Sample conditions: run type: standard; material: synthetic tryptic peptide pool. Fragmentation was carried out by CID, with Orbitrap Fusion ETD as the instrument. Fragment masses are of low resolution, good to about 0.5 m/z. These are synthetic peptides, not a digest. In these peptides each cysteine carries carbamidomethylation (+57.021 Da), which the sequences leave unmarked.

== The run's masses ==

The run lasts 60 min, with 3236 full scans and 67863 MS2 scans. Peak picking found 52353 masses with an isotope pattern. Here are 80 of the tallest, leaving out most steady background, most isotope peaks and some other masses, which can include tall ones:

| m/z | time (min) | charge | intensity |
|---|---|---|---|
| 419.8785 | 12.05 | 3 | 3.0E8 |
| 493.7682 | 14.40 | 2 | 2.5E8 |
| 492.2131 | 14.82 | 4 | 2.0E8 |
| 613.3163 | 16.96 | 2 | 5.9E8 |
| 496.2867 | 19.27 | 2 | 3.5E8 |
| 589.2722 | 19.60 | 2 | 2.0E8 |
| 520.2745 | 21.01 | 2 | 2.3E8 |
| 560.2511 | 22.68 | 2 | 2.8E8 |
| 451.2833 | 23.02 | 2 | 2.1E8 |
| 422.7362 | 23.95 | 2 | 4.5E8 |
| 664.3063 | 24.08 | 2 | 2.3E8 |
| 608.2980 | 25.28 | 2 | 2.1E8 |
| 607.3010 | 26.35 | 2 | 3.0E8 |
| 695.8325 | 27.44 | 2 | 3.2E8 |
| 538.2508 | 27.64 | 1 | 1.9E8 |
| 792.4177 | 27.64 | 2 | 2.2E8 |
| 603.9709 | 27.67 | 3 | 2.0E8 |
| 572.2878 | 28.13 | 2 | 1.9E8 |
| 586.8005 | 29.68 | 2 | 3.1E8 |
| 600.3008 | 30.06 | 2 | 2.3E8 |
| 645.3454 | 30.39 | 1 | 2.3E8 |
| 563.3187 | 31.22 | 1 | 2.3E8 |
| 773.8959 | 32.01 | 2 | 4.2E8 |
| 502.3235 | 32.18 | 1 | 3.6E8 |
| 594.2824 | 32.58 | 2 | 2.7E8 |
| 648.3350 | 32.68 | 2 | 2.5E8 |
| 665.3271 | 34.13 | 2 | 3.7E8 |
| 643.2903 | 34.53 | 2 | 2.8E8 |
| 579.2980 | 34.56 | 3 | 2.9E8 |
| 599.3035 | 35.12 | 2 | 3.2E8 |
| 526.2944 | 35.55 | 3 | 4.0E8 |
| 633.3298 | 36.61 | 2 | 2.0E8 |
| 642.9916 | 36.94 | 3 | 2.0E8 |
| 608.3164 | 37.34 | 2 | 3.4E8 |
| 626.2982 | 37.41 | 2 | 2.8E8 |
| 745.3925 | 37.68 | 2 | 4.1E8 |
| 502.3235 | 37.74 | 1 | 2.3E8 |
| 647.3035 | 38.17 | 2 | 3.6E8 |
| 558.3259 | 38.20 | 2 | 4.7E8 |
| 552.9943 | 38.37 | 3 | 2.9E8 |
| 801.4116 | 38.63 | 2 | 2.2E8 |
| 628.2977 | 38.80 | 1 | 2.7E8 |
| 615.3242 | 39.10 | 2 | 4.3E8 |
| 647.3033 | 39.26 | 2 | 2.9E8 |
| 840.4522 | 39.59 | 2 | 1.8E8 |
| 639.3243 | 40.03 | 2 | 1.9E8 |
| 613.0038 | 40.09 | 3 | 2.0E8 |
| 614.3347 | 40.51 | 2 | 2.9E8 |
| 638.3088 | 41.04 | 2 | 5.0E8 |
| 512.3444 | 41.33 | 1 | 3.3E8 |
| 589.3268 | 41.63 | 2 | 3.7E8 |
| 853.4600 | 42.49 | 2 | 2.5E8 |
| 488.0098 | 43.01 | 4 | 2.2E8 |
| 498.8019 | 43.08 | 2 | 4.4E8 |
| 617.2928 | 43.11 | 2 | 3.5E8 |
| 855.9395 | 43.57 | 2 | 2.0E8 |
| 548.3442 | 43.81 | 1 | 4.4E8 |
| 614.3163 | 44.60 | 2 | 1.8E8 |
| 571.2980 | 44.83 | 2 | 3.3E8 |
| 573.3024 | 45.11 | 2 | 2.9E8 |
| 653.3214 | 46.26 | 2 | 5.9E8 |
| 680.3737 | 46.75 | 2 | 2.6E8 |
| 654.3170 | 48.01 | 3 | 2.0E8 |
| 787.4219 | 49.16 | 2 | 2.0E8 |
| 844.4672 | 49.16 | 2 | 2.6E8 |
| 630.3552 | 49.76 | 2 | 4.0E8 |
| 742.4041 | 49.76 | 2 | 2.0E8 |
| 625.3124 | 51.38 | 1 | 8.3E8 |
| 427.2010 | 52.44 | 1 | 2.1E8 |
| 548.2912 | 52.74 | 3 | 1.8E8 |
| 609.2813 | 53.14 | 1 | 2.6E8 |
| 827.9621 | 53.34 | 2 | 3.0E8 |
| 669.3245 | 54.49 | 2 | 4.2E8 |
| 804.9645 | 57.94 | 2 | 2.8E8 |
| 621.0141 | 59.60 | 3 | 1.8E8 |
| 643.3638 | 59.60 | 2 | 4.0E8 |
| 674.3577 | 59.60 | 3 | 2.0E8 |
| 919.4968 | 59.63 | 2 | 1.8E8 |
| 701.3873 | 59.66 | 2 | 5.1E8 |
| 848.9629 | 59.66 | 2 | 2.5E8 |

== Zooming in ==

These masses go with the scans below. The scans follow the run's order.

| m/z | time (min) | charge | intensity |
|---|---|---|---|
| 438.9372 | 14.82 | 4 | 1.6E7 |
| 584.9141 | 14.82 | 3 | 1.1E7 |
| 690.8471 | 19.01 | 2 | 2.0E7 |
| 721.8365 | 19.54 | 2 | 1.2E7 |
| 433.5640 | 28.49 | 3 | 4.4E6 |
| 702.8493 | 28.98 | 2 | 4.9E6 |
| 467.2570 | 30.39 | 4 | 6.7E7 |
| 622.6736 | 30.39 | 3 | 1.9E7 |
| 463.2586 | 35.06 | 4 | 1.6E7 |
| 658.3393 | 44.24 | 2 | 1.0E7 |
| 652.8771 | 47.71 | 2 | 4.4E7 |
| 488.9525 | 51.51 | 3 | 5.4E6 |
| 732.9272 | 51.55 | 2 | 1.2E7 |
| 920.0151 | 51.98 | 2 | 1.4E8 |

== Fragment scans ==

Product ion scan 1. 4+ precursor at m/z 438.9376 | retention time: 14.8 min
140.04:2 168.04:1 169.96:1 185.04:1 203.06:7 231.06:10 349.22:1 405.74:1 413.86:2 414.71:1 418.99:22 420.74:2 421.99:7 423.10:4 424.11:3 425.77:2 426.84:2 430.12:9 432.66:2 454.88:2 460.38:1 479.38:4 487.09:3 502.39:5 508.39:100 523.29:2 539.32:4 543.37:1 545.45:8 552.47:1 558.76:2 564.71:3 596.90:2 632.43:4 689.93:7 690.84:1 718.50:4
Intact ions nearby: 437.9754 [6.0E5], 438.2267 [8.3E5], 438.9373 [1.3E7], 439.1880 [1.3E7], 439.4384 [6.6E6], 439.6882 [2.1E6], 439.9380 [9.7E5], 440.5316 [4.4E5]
Fragment ions: 203.06 -> a2; 231.06 -> b2; 421.99 -> y10^3+; 430.12 -> y3-17; 479.38 -> y12^3+; 508.39 -> y13^3+; 523.29 -> y8^2+; 596.90 -> y9^2+; 632.43 -> y10^2+; 689.93 -> y11^2+; 718.50 -> y12^2+
Peptide candidates:
1. TESGDAFHGEQM(ox)HYK [firm, 99%]

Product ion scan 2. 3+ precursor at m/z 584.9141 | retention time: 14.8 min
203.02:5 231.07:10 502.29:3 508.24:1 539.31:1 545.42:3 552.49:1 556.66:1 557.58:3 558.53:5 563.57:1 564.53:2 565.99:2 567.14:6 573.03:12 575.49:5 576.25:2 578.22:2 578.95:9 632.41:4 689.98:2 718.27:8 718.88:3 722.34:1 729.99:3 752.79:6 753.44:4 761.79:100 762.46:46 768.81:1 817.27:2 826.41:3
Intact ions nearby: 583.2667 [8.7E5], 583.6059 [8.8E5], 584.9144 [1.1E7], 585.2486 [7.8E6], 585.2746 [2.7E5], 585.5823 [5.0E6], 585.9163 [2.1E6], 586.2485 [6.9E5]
The same neutral mass as scan 1, at another charge and at about the same time. The peaks in common include scan 1's b2, y10^2+ and y12^2+.
Fragment ions: 203.02 -> a2; 231.07 -> b2; 578.95 -> prec-18^3+; 632.41 -> y10^2+; 718.27 -> y12^2+; 752.79 -> y13-18^2+; 761.79 -> y13^2+; 826.41 -> y14^2+
Peptide candidates:
1. TESGDAFHGEQM(ox)HYK [good, 90%]

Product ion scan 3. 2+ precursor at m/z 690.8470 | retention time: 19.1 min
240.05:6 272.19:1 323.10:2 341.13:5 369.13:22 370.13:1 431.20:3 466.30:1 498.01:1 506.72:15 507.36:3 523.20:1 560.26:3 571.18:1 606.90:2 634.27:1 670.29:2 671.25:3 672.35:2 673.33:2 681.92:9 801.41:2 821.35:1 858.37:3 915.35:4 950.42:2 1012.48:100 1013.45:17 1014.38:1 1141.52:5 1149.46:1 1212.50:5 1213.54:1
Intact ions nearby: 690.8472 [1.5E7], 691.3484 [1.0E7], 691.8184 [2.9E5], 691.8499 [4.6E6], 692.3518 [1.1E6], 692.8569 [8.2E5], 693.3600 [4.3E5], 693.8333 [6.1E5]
Fragment ions: 240.05 -> b3; 341.13 -> a4; 369.13 -> b4; 370.13 -> b4 M+1; 431.20 -> y4; 506.72 -> y10^2+; 523.20 -> b6; 560.26 -> y5; 671.25 -> y6-17; 681.92 -> prec-18^2+; 821.35 -> b9; 858.37 -> y8; 915.35 -> y9; 950.42 -> b10; 1012.48 -> y10; 1013.45 -> y10 M+1; 1141.52 -> y11; 1149.46 -> b12; 1212.50 -> y12; 1213.54 -> y12 M+1
Peptide candidates:
1. PAAEPGGLQEQAGR [firm, 99%]

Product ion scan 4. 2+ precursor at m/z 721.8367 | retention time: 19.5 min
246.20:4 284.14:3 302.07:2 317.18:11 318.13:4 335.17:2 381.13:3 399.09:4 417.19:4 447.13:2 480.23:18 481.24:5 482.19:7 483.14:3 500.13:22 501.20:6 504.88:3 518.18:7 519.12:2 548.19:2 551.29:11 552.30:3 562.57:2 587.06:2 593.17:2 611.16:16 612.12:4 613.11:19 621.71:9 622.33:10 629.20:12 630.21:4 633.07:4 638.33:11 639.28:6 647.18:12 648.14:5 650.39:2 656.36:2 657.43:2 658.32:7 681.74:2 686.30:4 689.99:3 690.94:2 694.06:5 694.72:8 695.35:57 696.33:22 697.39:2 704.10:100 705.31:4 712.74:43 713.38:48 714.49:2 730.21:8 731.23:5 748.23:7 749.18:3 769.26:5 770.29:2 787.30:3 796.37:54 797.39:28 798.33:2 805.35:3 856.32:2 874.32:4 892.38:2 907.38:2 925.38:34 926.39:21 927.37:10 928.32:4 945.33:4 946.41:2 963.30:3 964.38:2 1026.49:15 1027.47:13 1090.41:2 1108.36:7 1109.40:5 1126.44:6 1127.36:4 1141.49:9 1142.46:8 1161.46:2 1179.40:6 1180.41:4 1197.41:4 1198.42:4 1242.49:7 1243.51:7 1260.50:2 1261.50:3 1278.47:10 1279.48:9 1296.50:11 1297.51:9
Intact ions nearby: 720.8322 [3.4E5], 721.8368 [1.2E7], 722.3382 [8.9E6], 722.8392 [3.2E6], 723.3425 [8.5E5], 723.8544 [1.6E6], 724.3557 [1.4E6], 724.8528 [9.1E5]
Fragment ions: 246.20 -> y2; 284.14 -> b3-18; 302.07 -> b3; 317.18 -> y3; 399.09 -> b4-18; 417.19 -> b4; 480.23 -> y4; 481.24 -> y4 M+1; 500.13 -> b5-18; 501.20 -> b5-18 M+1; 518.18 -> b5; 519.12 -> b5 M+1; 551.29 -> y5; 552.30 -> y5 M+1; 621.71 -> y12^2+; 629.20 -> b6-18; 638.33 -> y6; 639.28 -> y6 M+1; 647.18 -> b6; 648.14 -> b6 M+1; 695.35 -> y7; 696.33 -> y7 M+1; 712.74 -> prec-18^2+; 730.21 -> b7-18; 731.23 -> b7-18 M+1; 748.23 -> b7; 749.18 -> b7 M+1; 787.30 -> b8-18; 796.37 -> y8; 797.39 -> y8 M+1; 805.35 -> b8; 874.32 -> b9-18; 892.38 -> b9; 907.38 -> y9-18; 925.38 -> y9; 926.39 -> y9 M+1; 945.33 -> b10-18; 946.41 -> b10-18 M+1; 963.30 -> b10; 964.38 -> b10 M+1; 1026.49 -> y10; 1108.36 -> b11-18; 1109.40 -> b11-18 M+1; 1126.44 -> b11; 1127.36 -> b11 M+1; 1141.49 -> y11; 1142.46 -> y11 M+1; 1179.40 -> b12-18; 1180.41 -> b12-18 M+1; 1197.41 -> b12; 1242.49 -> y12; 1243.51 -> y12 M+1; 1278.47 -> b13-18; 1279.48 -> b13-18 M+1; 1296.50 -> b13; 1297.51 -> b13 M+1
Peptide candidates:
1. EATDTETGSAYAVK [firm, 99%]

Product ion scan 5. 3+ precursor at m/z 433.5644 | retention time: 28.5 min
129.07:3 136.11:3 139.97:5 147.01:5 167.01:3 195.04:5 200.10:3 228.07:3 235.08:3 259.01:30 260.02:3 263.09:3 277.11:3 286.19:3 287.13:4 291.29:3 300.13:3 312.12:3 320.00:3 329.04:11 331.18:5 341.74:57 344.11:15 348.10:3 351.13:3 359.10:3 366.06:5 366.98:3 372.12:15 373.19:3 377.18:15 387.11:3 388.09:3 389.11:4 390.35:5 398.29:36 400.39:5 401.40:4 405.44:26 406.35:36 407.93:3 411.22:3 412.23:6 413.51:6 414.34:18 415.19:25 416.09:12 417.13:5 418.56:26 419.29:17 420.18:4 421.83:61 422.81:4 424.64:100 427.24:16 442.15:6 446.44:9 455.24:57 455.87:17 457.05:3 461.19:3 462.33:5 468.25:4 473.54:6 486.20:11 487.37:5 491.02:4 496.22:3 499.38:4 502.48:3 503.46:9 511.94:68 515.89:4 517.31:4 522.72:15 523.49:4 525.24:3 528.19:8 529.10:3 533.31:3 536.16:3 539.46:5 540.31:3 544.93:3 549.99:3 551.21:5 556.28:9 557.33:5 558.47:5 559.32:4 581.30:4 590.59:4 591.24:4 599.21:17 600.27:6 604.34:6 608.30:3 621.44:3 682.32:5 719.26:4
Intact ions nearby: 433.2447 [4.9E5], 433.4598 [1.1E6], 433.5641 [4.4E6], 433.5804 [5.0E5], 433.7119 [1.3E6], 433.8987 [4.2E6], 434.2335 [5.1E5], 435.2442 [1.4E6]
Fragment ions: 259.01 -> b2-18; 277.11 -> b2; 331.18 -> y3; 341.74 -> y6^2+ or y9^3+; 372.12 -> b3-18; 373.19 -> b3-18 M+1; 398.29 -> y7^2+; 446.44 -> y8-18^2+; 455.24 -> y8^2+; 468.25 -> y4; 486.20 -> b4-18; 511.94 -> y9^2+; 581.30 -> y5; 599.21 -> b5-18; 600.27 -> b5-18 M+1; 682.32 -> y6
Peptide candidates:
1. EM(ox)INLTLHPSK [firm, 99%]

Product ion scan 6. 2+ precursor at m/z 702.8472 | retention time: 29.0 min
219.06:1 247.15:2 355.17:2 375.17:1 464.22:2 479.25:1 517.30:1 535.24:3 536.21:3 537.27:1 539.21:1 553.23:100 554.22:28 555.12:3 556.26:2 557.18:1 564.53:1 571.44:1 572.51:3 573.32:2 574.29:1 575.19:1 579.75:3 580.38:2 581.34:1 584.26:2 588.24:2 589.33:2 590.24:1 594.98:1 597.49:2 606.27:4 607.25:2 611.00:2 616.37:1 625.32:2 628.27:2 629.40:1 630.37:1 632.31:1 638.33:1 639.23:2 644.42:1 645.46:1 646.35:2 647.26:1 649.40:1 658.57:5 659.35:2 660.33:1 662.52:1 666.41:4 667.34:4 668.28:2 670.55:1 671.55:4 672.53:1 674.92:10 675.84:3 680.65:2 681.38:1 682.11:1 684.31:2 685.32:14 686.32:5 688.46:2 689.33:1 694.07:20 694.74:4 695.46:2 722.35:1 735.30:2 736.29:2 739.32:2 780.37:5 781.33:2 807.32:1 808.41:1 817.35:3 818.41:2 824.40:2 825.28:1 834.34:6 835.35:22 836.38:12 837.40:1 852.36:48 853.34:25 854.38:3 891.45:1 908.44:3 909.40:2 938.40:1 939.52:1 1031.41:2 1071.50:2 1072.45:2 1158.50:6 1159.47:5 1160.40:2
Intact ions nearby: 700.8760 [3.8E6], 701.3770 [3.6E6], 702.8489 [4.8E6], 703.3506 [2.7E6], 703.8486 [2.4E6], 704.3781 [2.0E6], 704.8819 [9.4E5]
Fragment ions: 535.24 -> y5-18; 553.23 -> y5; 554.22 -> y5 M+1; 579.75 -> y10^2+; 625.32 -> b5; 666.41 -> y6; 694.07 -> prec-18^2+; 780.37 -> y7; 781.33 -> y7 M+1; 834.34 -> b7-18; 835.35 -> b7-17; 836.38 -> b7-17 M+1; 852.36 -> b7; 853.34 -> b7 M+1; 908.44 -> y8; 909.40 -> y8 M+1; 1158.50 -> y10; 1159.47 -> y10 M+1
Peptide candidates:
1. FVSYQNIPTHQA [firm, 99%]

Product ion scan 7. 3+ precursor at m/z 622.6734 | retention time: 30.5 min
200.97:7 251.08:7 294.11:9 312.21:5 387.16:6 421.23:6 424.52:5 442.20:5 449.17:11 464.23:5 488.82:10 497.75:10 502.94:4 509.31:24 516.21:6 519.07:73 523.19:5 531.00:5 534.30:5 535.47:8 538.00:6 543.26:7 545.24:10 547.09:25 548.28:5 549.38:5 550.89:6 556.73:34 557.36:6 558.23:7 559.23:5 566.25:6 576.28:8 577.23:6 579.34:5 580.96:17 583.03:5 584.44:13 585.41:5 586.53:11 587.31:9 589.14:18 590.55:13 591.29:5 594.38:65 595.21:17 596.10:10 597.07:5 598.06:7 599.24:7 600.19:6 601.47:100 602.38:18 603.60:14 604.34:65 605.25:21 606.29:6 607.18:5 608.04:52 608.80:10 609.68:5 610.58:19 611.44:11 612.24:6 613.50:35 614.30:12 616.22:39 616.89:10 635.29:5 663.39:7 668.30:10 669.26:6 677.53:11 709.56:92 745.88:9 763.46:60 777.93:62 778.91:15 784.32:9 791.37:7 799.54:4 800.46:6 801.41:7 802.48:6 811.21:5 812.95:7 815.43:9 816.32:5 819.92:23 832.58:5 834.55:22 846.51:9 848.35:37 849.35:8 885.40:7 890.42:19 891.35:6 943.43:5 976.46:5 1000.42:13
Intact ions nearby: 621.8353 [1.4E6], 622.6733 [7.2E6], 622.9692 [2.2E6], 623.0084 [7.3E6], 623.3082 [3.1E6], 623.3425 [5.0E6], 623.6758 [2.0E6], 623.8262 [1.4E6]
Fragment ions: 294.11 -> b3-18; 312.21 -> b3; 449.17 -> b4; 488.82 -> y8^2+; 516.21 -> y4; 519.07 -> y13^3+; 545.24 -> y9^2+; 556.73 -> y14^3+; 580.96 -> y10^2+; 589.14 -> y15^3+; 616.22 -> y11^2+; 635.29 -> b5; 663.39 -> y5; 709.56 -> y12^2+; 777.93 -> y13^2+; 791.37 -> y6; 834.55 -> y14^2+; 846.51 -> b15^2+; 848.35 -> y7; 849.35 -> y7 M+1; 890.42 -> b8; 891.35 -> b8 M+1; 976.46 -> y8
Peptide candidates:
1. TPLHWAAIKGQM(ox)EVIR [firm, 99%]

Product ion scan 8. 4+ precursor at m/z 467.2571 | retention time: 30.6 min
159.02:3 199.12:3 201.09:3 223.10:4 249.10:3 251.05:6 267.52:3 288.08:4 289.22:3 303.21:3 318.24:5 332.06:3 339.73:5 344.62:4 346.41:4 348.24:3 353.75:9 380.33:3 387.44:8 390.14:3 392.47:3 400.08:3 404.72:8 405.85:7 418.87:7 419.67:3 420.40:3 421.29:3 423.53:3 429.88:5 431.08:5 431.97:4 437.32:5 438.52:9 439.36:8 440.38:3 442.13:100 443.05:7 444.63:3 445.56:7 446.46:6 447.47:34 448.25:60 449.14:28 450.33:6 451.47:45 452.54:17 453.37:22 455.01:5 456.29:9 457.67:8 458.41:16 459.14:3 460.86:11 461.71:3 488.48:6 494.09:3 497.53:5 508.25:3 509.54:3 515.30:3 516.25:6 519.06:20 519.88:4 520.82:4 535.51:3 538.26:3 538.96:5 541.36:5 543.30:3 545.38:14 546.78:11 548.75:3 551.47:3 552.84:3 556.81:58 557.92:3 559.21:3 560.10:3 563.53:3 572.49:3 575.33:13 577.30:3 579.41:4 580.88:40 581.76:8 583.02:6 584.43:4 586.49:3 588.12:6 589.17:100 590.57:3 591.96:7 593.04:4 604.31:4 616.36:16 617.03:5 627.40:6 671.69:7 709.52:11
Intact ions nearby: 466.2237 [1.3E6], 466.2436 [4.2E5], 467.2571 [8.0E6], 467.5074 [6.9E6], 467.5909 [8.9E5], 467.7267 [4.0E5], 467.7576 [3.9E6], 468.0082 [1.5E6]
Same neutral mass as scan 7, in a different charge state and at about the same time. Recurring here: scan 7's y9^2+, y10^2+, y11^2+, y12^2+, y13^3+, y14^3+ and y15^3+.
Fragment ions: 199.12 -> b2; 353.75 -> b6^2+; 519.06 -> y13^3+; 545.38 -> y9^2+; 556.81 -> y14^3+; 580.88 -> y10^2+; 589.17 -> y15^3+; 616.36 -> y11^2+; 709.52 -> y12^2+
Peptide candidates:
1. TPLHWAAIKGQM(ox)EVIR [firm, 99%]

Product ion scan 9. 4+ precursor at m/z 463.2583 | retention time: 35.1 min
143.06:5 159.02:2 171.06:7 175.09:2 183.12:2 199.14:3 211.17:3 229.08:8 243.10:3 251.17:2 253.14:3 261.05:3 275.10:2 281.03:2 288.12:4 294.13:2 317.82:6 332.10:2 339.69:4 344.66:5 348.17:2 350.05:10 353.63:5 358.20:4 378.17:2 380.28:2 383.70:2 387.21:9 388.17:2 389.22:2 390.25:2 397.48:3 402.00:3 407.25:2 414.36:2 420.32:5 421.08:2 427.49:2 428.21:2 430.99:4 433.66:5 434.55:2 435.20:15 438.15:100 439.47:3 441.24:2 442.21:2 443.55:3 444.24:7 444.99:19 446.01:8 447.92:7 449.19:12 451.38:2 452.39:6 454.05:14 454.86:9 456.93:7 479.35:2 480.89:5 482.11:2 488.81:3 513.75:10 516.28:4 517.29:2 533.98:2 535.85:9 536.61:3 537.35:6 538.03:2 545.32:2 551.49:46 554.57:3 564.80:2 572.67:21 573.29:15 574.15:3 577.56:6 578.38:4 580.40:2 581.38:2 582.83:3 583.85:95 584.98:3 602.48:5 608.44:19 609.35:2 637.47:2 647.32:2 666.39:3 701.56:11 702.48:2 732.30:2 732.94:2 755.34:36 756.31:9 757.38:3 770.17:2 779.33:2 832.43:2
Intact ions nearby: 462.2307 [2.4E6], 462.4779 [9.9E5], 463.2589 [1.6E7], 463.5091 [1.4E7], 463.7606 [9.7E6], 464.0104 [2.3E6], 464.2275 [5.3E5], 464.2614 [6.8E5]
Relative to scan 7, the neutral mass is about 15.99 Da lighter. Recurring here: scan 7's b4 and y4. Moved by the same mass, divided by the ion's charge: scan 7's y5 to 647.32, y7 to 832.43, y10^2+ to 572.67, y11^2+ to 608.44, y12^2+ to 701.56.
Fragment ions: 199.14 -> b2; 288.12 -> y2; 387.21 -> y3; 388.17 -> y3 M+1; 449.19 -> b4; 513.75 -> y13^3+; 516.28 -> y4; 517.29 -> y4 M+1; 551.49 -> y14^3+; 572.67 -> y10^2+; 583.85 -> y15^3+; 608.44 -> y11^2+; 647.32 -> y5; 701.56 -> y12^2+; 832.43 -> y7
Peptide candidates:
1. TPLHWAAIKGQMEVIR [firm, 99%]

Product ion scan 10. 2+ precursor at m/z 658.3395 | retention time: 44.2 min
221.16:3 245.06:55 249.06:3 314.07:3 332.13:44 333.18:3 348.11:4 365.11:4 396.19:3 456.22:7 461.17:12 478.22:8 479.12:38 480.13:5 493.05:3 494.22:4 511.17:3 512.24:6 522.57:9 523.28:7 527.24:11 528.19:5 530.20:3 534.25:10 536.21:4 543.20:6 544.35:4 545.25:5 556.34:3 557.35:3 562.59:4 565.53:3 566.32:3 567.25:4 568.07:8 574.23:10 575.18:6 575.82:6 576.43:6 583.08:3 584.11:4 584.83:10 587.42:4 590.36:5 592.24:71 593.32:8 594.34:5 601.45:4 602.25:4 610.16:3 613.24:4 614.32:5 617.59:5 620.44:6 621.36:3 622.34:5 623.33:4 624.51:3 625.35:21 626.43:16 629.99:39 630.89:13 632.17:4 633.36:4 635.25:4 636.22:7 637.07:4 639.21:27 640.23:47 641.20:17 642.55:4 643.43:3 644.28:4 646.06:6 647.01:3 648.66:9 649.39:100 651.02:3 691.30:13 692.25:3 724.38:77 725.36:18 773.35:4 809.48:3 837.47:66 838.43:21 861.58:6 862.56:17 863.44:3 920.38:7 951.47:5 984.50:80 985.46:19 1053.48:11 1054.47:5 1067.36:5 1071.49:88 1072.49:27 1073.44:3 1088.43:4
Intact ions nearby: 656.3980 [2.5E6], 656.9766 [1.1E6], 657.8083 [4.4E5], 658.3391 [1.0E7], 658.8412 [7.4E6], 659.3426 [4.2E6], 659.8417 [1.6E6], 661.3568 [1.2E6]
Fragment ions: 245.06 -> y2; 314.07 -> y3-18; 332.13 -> y3; 348.11 -> b3-17; 365.11 -> b3; 461.17 -> y4-18 or b4-17; 478.22 -> b4; 479.12 -> y4; 480.13 -> y4 M+1; 574.23 -> y5-18; 584.83 -> b10^2+; 592.24 -> y5; 593.32 -> y5 M+1; 625.35 -> b5; 649.39 -> prec-18^2+; 691.30 -> y6; 692.25 -> y6 M+1; 724.38 -> b6; 725.36 -> b6 M+1; 809.48 -> a7; 837.47 -> b7; 951.47 -> y8; 984.50 -> b8; 985.46 -> b8 M+1; 1053.48 -> b9-18; 1071.49 -> b9; 1072.49 -> b9 M+1; 1088.43 -> y9
Peptide candidates:
1. NLHIFVIM(ox)SPE [firm, 99%]

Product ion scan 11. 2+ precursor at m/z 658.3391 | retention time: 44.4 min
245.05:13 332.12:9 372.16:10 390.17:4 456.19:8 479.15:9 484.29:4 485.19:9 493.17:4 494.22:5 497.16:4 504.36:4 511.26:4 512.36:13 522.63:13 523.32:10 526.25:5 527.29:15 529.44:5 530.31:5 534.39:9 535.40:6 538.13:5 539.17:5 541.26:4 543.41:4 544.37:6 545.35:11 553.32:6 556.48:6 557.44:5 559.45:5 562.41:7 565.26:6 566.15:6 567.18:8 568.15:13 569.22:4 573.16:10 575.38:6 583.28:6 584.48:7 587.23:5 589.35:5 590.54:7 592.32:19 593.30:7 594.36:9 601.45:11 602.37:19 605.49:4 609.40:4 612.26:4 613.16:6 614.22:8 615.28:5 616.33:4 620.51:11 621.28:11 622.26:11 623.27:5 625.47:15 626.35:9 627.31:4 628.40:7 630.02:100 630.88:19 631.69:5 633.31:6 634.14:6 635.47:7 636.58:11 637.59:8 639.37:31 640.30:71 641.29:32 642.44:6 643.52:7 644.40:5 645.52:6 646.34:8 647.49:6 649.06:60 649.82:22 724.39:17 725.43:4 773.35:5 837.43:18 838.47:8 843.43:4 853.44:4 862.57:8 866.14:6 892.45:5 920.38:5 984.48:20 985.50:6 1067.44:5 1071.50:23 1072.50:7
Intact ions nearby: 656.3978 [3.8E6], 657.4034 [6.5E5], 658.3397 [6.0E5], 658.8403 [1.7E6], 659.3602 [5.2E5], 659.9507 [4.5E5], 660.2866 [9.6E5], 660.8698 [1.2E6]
Same precursor as scan 10 and at about the same time. The peaks in common include scan 10's b6, b7, b8, b9, y2, y3 and y4.
Fragment ions: 245.05 -> y2; 332.12 -> y3; 479.15 -> y4; 592.32 -> y5 or y10-18^2+; 601.45 -> y10^2+; 649.06 -> prec-18^2+; 724.39 -> b6; 725.43 -> b6 M+1; 837.43 -> b7; 984.48 -> b8; 985.50 -> b8 M+1; 1071.50 -> b9; 1072.50 -> b9 M+1
Peptide candidates:
1. NLHIFVIM(ox)SPE [firm, 99%]

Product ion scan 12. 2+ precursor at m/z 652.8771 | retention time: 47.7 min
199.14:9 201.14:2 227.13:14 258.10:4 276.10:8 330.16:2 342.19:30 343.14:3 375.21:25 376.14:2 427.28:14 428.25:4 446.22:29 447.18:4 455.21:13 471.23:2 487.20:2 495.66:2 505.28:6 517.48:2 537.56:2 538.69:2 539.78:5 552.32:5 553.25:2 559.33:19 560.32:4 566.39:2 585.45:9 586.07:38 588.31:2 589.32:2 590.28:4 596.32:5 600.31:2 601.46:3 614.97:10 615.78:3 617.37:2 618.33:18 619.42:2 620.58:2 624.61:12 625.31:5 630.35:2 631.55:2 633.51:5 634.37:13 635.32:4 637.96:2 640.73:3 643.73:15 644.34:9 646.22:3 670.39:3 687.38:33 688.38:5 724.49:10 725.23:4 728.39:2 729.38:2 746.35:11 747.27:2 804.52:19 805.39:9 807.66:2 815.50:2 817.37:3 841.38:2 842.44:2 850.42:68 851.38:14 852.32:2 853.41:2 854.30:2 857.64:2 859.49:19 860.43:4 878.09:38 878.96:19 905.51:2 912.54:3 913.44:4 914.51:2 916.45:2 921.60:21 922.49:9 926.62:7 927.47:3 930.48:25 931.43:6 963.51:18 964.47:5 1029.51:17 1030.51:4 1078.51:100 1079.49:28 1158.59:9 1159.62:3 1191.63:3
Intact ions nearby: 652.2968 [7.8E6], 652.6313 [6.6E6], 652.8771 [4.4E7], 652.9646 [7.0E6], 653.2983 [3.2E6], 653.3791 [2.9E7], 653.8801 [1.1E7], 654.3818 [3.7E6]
Fragment ions: 199.14 -> a2; 227.13 -> b2; 258.10 -> y2-18; 276.10 -> y2; 342.19 -> b3; 375.21 -> y3; 376.14 -> y3 M+1; 427.28 -> a4; 446.22 -> y4; 447.18 -> y4 M+1; 455.21 -> b4; 539.78 -> y9^2+; 559.33 -> y5; 560.32 -> y5 M+1; 590.28 -> a5; 596.32 -> y10^2+; 618.33 -> b5; 619.42 -> b5 M+1; 643.73 -> prec-18^2+; 670.39 -> y6-17; 687.38 -> y6; 688.38 -> y6 M+1; 746.35 -> b6; 747.27 -> b6 M+1; 850.42 -> y7; 851.38 -> y7 M+1; 859.49 -> b7; 860.43 -> b7 M+1; 912.54 -> b8-18; 913.44 -> b8-17; 914.51 -> b8-17 M+1; 930.48 -> b8; 931.43 -> b8 M+1; 963.51 -> y8; 964.47 -> y8 M+1; 1029.51 -> b9; 1030.51 -> b9 M+1; 1078.51 -> y9; 1079.49 -> y9 M+1; 1158.59 -> b10; 1159.62 -> b10 M+1; 1191.63 -> y10
Peptide candidates:
1. LLDLYQLAVEK [firm, 99%]

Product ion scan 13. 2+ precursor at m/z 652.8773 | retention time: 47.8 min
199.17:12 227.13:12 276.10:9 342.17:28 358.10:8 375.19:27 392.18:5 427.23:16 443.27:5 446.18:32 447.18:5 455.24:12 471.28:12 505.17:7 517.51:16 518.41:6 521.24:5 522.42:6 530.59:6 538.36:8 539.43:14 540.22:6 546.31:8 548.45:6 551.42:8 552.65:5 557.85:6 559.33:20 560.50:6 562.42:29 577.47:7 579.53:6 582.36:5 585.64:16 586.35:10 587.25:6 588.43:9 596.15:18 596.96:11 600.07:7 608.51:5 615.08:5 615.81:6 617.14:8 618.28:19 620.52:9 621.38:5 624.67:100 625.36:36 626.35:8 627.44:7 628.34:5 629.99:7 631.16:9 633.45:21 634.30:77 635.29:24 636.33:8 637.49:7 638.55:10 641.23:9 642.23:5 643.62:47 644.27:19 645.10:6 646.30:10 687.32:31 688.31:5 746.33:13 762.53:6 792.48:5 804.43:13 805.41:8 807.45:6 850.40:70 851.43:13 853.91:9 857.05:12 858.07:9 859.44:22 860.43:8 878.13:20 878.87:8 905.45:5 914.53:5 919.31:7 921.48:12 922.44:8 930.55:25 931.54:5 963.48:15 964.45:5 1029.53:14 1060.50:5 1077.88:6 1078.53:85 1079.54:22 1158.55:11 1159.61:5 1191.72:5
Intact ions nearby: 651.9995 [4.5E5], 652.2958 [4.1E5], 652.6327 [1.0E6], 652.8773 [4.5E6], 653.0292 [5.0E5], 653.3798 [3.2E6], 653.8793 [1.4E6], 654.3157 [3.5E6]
The same precursor as scan 12 and at about the same time. Recurring here: that scan's y3, y4, y5, y6, y7, y8, y9 and y10.
Fragment ions: 199.17 -> a2; 227.13 -> b2; 276.10 -> y2; 342.17 -> b3; 358.10 -> y3-17; 375.19 -> y3; 427.23 -> a4; 446.18 -> y4; 447.18 -> y4 M+1; 455.24 -> b4; 559.33 -> y5; 560.50 -> y5 M+1; 618.28 -> b5; 643.62 -> prec-18^2+; 687.32 -> y6; 688.31 -> y6 M+1; 746.33 -> b6; 850.40 -> y7; 851.43 -> y7 M+1; 859.44 -> b7; 860.43 -> b7 M+1; 930.55 -> b8; 931.54 -> b8 M+1; 963.48 -> y8; 964.45 -> y8 M+1; 1029.53 -> b9; 1060.50 -> y9-18; 1078.53 -> y9; 1079.54 -> y9 M+1; 1158.55 -> b10; 1159.61 -> b10 M+1; 1191.72 -> y10
Peptide candidates:
1. LLDLYQLAVEK [firm, 99%]

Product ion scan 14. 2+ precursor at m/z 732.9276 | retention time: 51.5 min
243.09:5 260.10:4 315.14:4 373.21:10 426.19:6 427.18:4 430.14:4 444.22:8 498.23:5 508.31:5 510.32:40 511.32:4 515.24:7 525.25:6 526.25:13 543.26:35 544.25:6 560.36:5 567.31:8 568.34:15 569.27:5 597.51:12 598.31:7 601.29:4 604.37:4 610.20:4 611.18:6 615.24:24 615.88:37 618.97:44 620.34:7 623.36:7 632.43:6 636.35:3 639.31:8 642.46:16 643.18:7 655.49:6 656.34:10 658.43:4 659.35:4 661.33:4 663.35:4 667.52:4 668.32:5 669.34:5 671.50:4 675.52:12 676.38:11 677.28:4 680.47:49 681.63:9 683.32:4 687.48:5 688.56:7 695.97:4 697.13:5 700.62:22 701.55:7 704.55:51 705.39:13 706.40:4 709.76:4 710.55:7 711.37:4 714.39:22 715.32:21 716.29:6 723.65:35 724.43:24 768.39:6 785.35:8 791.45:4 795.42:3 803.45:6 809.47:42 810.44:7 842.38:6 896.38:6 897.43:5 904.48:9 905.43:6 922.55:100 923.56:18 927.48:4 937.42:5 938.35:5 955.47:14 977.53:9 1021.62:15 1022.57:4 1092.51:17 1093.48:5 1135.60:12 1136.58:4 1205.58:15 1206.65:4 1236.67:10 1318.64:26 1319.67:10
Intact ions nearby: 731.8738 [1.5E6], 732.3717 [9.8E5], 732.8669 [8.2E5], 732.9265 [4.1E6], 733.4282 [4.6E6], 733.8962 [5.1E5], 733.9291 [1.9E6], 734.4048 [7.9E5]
Fragment ions: 260.10 -> y2; 373.21 -> y3; 426.19 -> b4-18; 444.22 -> b4; 510.32 -> y4; 515.24 -> a5; 525.25 -> b5-18; 526.25 -> b5-17; 543.26 -> b5; 544.25 -> b5 M+1; 568.34 -> y10^2+; 618.97 -> y11^2+; 623.36 -> y5; 639.31 -> b6-17; 656.34 -> b6; 663.35 -> y6-17; 675.52 -> y12^2+; 680.47 -> y6; 681.63 -> y6 M+1; 723.65 -> prec-18^2+; 768.39 -> b7-17; 785.35 -> b7; 791.45 -> y7-18; 809.47 -> y7; 810.44 -> y7 M+1; 842.38 -> b8; 904.48 -> y8-18; 922.55 -> y8; 923.56 -> y8 M+1; 927.48 -> a9; 937.42 -> b9-18; 955.47 -> b9; 1021.62 -> y9; 1022.57 -> y9 M+1; 1092.51 -> b10; 1093.48 -> b10 M+1; 1135.60 -> y10; 1136.58 -> y10 M+1; 1205.58 -> b11; 1206.65 -> b11 M+1; 1236.67 -> y11; 1318.64 -> b12; 1319.67 -> b12 M+1
Peptide candidates:
1. DITNVLEGIHLIK [firm, 99%]

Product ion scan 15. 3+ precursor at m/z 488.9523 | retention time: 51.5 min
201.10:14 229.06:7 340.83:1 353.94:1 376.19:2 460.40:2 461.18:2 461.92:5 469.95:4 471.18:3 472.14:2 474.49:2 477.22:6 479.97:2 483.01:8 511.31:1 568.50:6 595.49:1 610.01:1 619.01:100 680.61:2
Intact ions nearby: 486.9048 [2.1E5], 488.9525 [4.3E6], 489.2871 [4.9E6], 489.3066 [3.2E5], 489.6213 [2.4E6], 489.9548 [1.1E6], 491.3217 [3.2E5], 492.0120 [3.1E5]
Same neutral mass as scan 14, at another charge and at about the same time. The peaks in common include that scan's y6, y10^2+ and y11^2+.
Fragment ions: 201.10 -> a2; 229.06 -> b2; 461.92 -> y8^2+; 483.01 -> prec-18^3+; 568.50 -> y10^2+; 619.01 -> y11^2+; 680.61 -> y6
Peptide candidates:
1. DITNVLEGIHLIK [good, 90%]

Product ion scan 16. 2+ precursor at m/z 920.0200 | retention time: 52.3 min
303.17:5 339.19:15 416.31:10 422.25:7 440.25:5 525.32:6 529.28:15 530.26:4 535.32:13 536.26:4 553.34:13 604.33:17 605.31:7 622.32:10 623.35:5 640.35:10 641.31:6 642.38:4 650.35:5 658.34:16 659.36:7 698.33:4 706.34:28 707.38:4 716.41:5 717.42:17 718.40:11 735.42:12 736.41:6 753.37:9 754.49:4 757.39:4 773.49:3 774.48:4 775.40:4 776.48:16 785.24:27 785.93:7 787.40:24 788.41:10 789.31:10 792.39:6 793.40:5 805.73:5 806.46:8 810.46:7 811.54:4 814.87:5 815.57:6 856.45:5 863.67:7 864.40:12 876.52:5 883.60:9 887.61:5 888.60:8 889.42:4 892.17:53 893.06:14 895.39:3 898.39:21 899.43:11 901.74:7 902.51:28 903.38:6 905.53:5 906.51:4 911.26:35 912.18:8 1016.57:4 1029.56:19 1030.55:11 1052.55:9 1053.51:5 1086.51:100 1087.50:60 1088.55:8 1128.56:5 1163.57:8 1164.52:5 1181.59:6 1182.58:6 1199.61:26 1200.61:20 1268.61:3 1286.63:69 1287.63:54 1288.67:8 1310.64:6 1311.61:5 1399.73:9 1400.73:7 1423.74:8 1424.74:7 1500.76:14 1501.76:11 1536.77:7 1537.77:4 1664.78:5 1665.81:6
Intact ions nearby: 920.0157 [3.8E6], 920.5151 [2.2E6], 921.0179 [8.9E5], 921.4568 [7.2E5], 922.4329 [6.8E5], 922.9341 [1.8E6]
Fragment ions: 303.17 -> y2; 339.19 -> b3; 416.31 -> y3; 422.25 -> b4-18; 440.25 -> b4; 525.32 -> a5; 529.28 -> y4; 530.26 -> y4 M+1; 535.32 -> b5-18; 553.34 -> b5; 622.32 -> b6-18; 640.35 -> b6; 658.34 -> y5; 659.36 -> y5 M+1; 735.42 -> b7-18; 753.37 -> b7; 754.49 -> b7 M+1; 787.40 -> y6; 788.41 -> y6 M+1; 792.39 -> b8-18; 810.46 -> b8; 811.54 -> b8 M+1; 814.87 -> y14^2+; 898.39 -> y7-18; 905.53 -> b9-18; 911.26 -> prec-18^2+; 1029.56 -> y8; 1030.55 -> y8 M+1; 1052.55 -> b10; 1053.51 -> b10 M+1; 1086.51 -> y9; 1087.50 -> y9 M+1; 1163.57 -> b11-18; 1182.58 -> y10-17; 1199.61 -> y10; 1200.61 -> y10 M+1; 1268.61 -> y11-18; 1286.63 -> y11; 1287.63 -> y11 M+1; 1310.64 -> b12; 1311.61 -> b12 M+1; 1399.73 -> y12; 1400.73 -> y12 M+1; 1423.74 -> b13; 1424.74 -> b13 M+1; 1500.76 -> y13; 1501.76 -> y13 M+1; 1536.77 -> b14; 1537.77 -> b14 M+1; 1664.78 -> b15
Peptide candidates:
1. PLQTLSLGLEEELLQR [good, 90%]

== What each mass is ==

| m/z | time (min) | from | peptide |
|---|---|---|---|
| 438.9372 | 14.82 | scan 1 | TESGDAFHGEQM(ox)HYK |
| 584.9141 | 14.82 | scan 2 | TESGDAFHGEQM(ox)HYK |
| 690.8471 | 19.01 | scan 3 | PAAEPGGLQEQAGR |
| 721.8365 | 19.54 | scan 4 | EATDTETGSAYAVK |
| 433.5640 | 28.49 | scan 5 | EM(ox)INLTLHPSK |
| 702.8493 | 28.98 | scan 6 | FVSYQNIPTHQA |
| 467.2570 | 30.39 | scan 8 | TPLHWAAIKGQM(ox)EVIR |
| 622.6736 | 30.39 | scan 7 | TPLHWAAIKGQM(ox)EVIR |
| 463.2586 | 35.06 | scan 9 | TPLHWAAIKGQMEVIR |
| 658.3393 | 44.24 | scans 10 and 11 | NLHIFVIM(ox)SPE |
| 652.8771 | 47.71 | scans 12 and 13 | LLDLYQLAVEK |
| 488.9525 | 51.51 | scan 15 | DITNVLEGIHLIK |
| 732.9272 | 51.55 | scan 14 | DITNVLEGIHLIK |
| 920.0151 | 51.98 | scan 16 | PLQTLSLGLEEELLQR |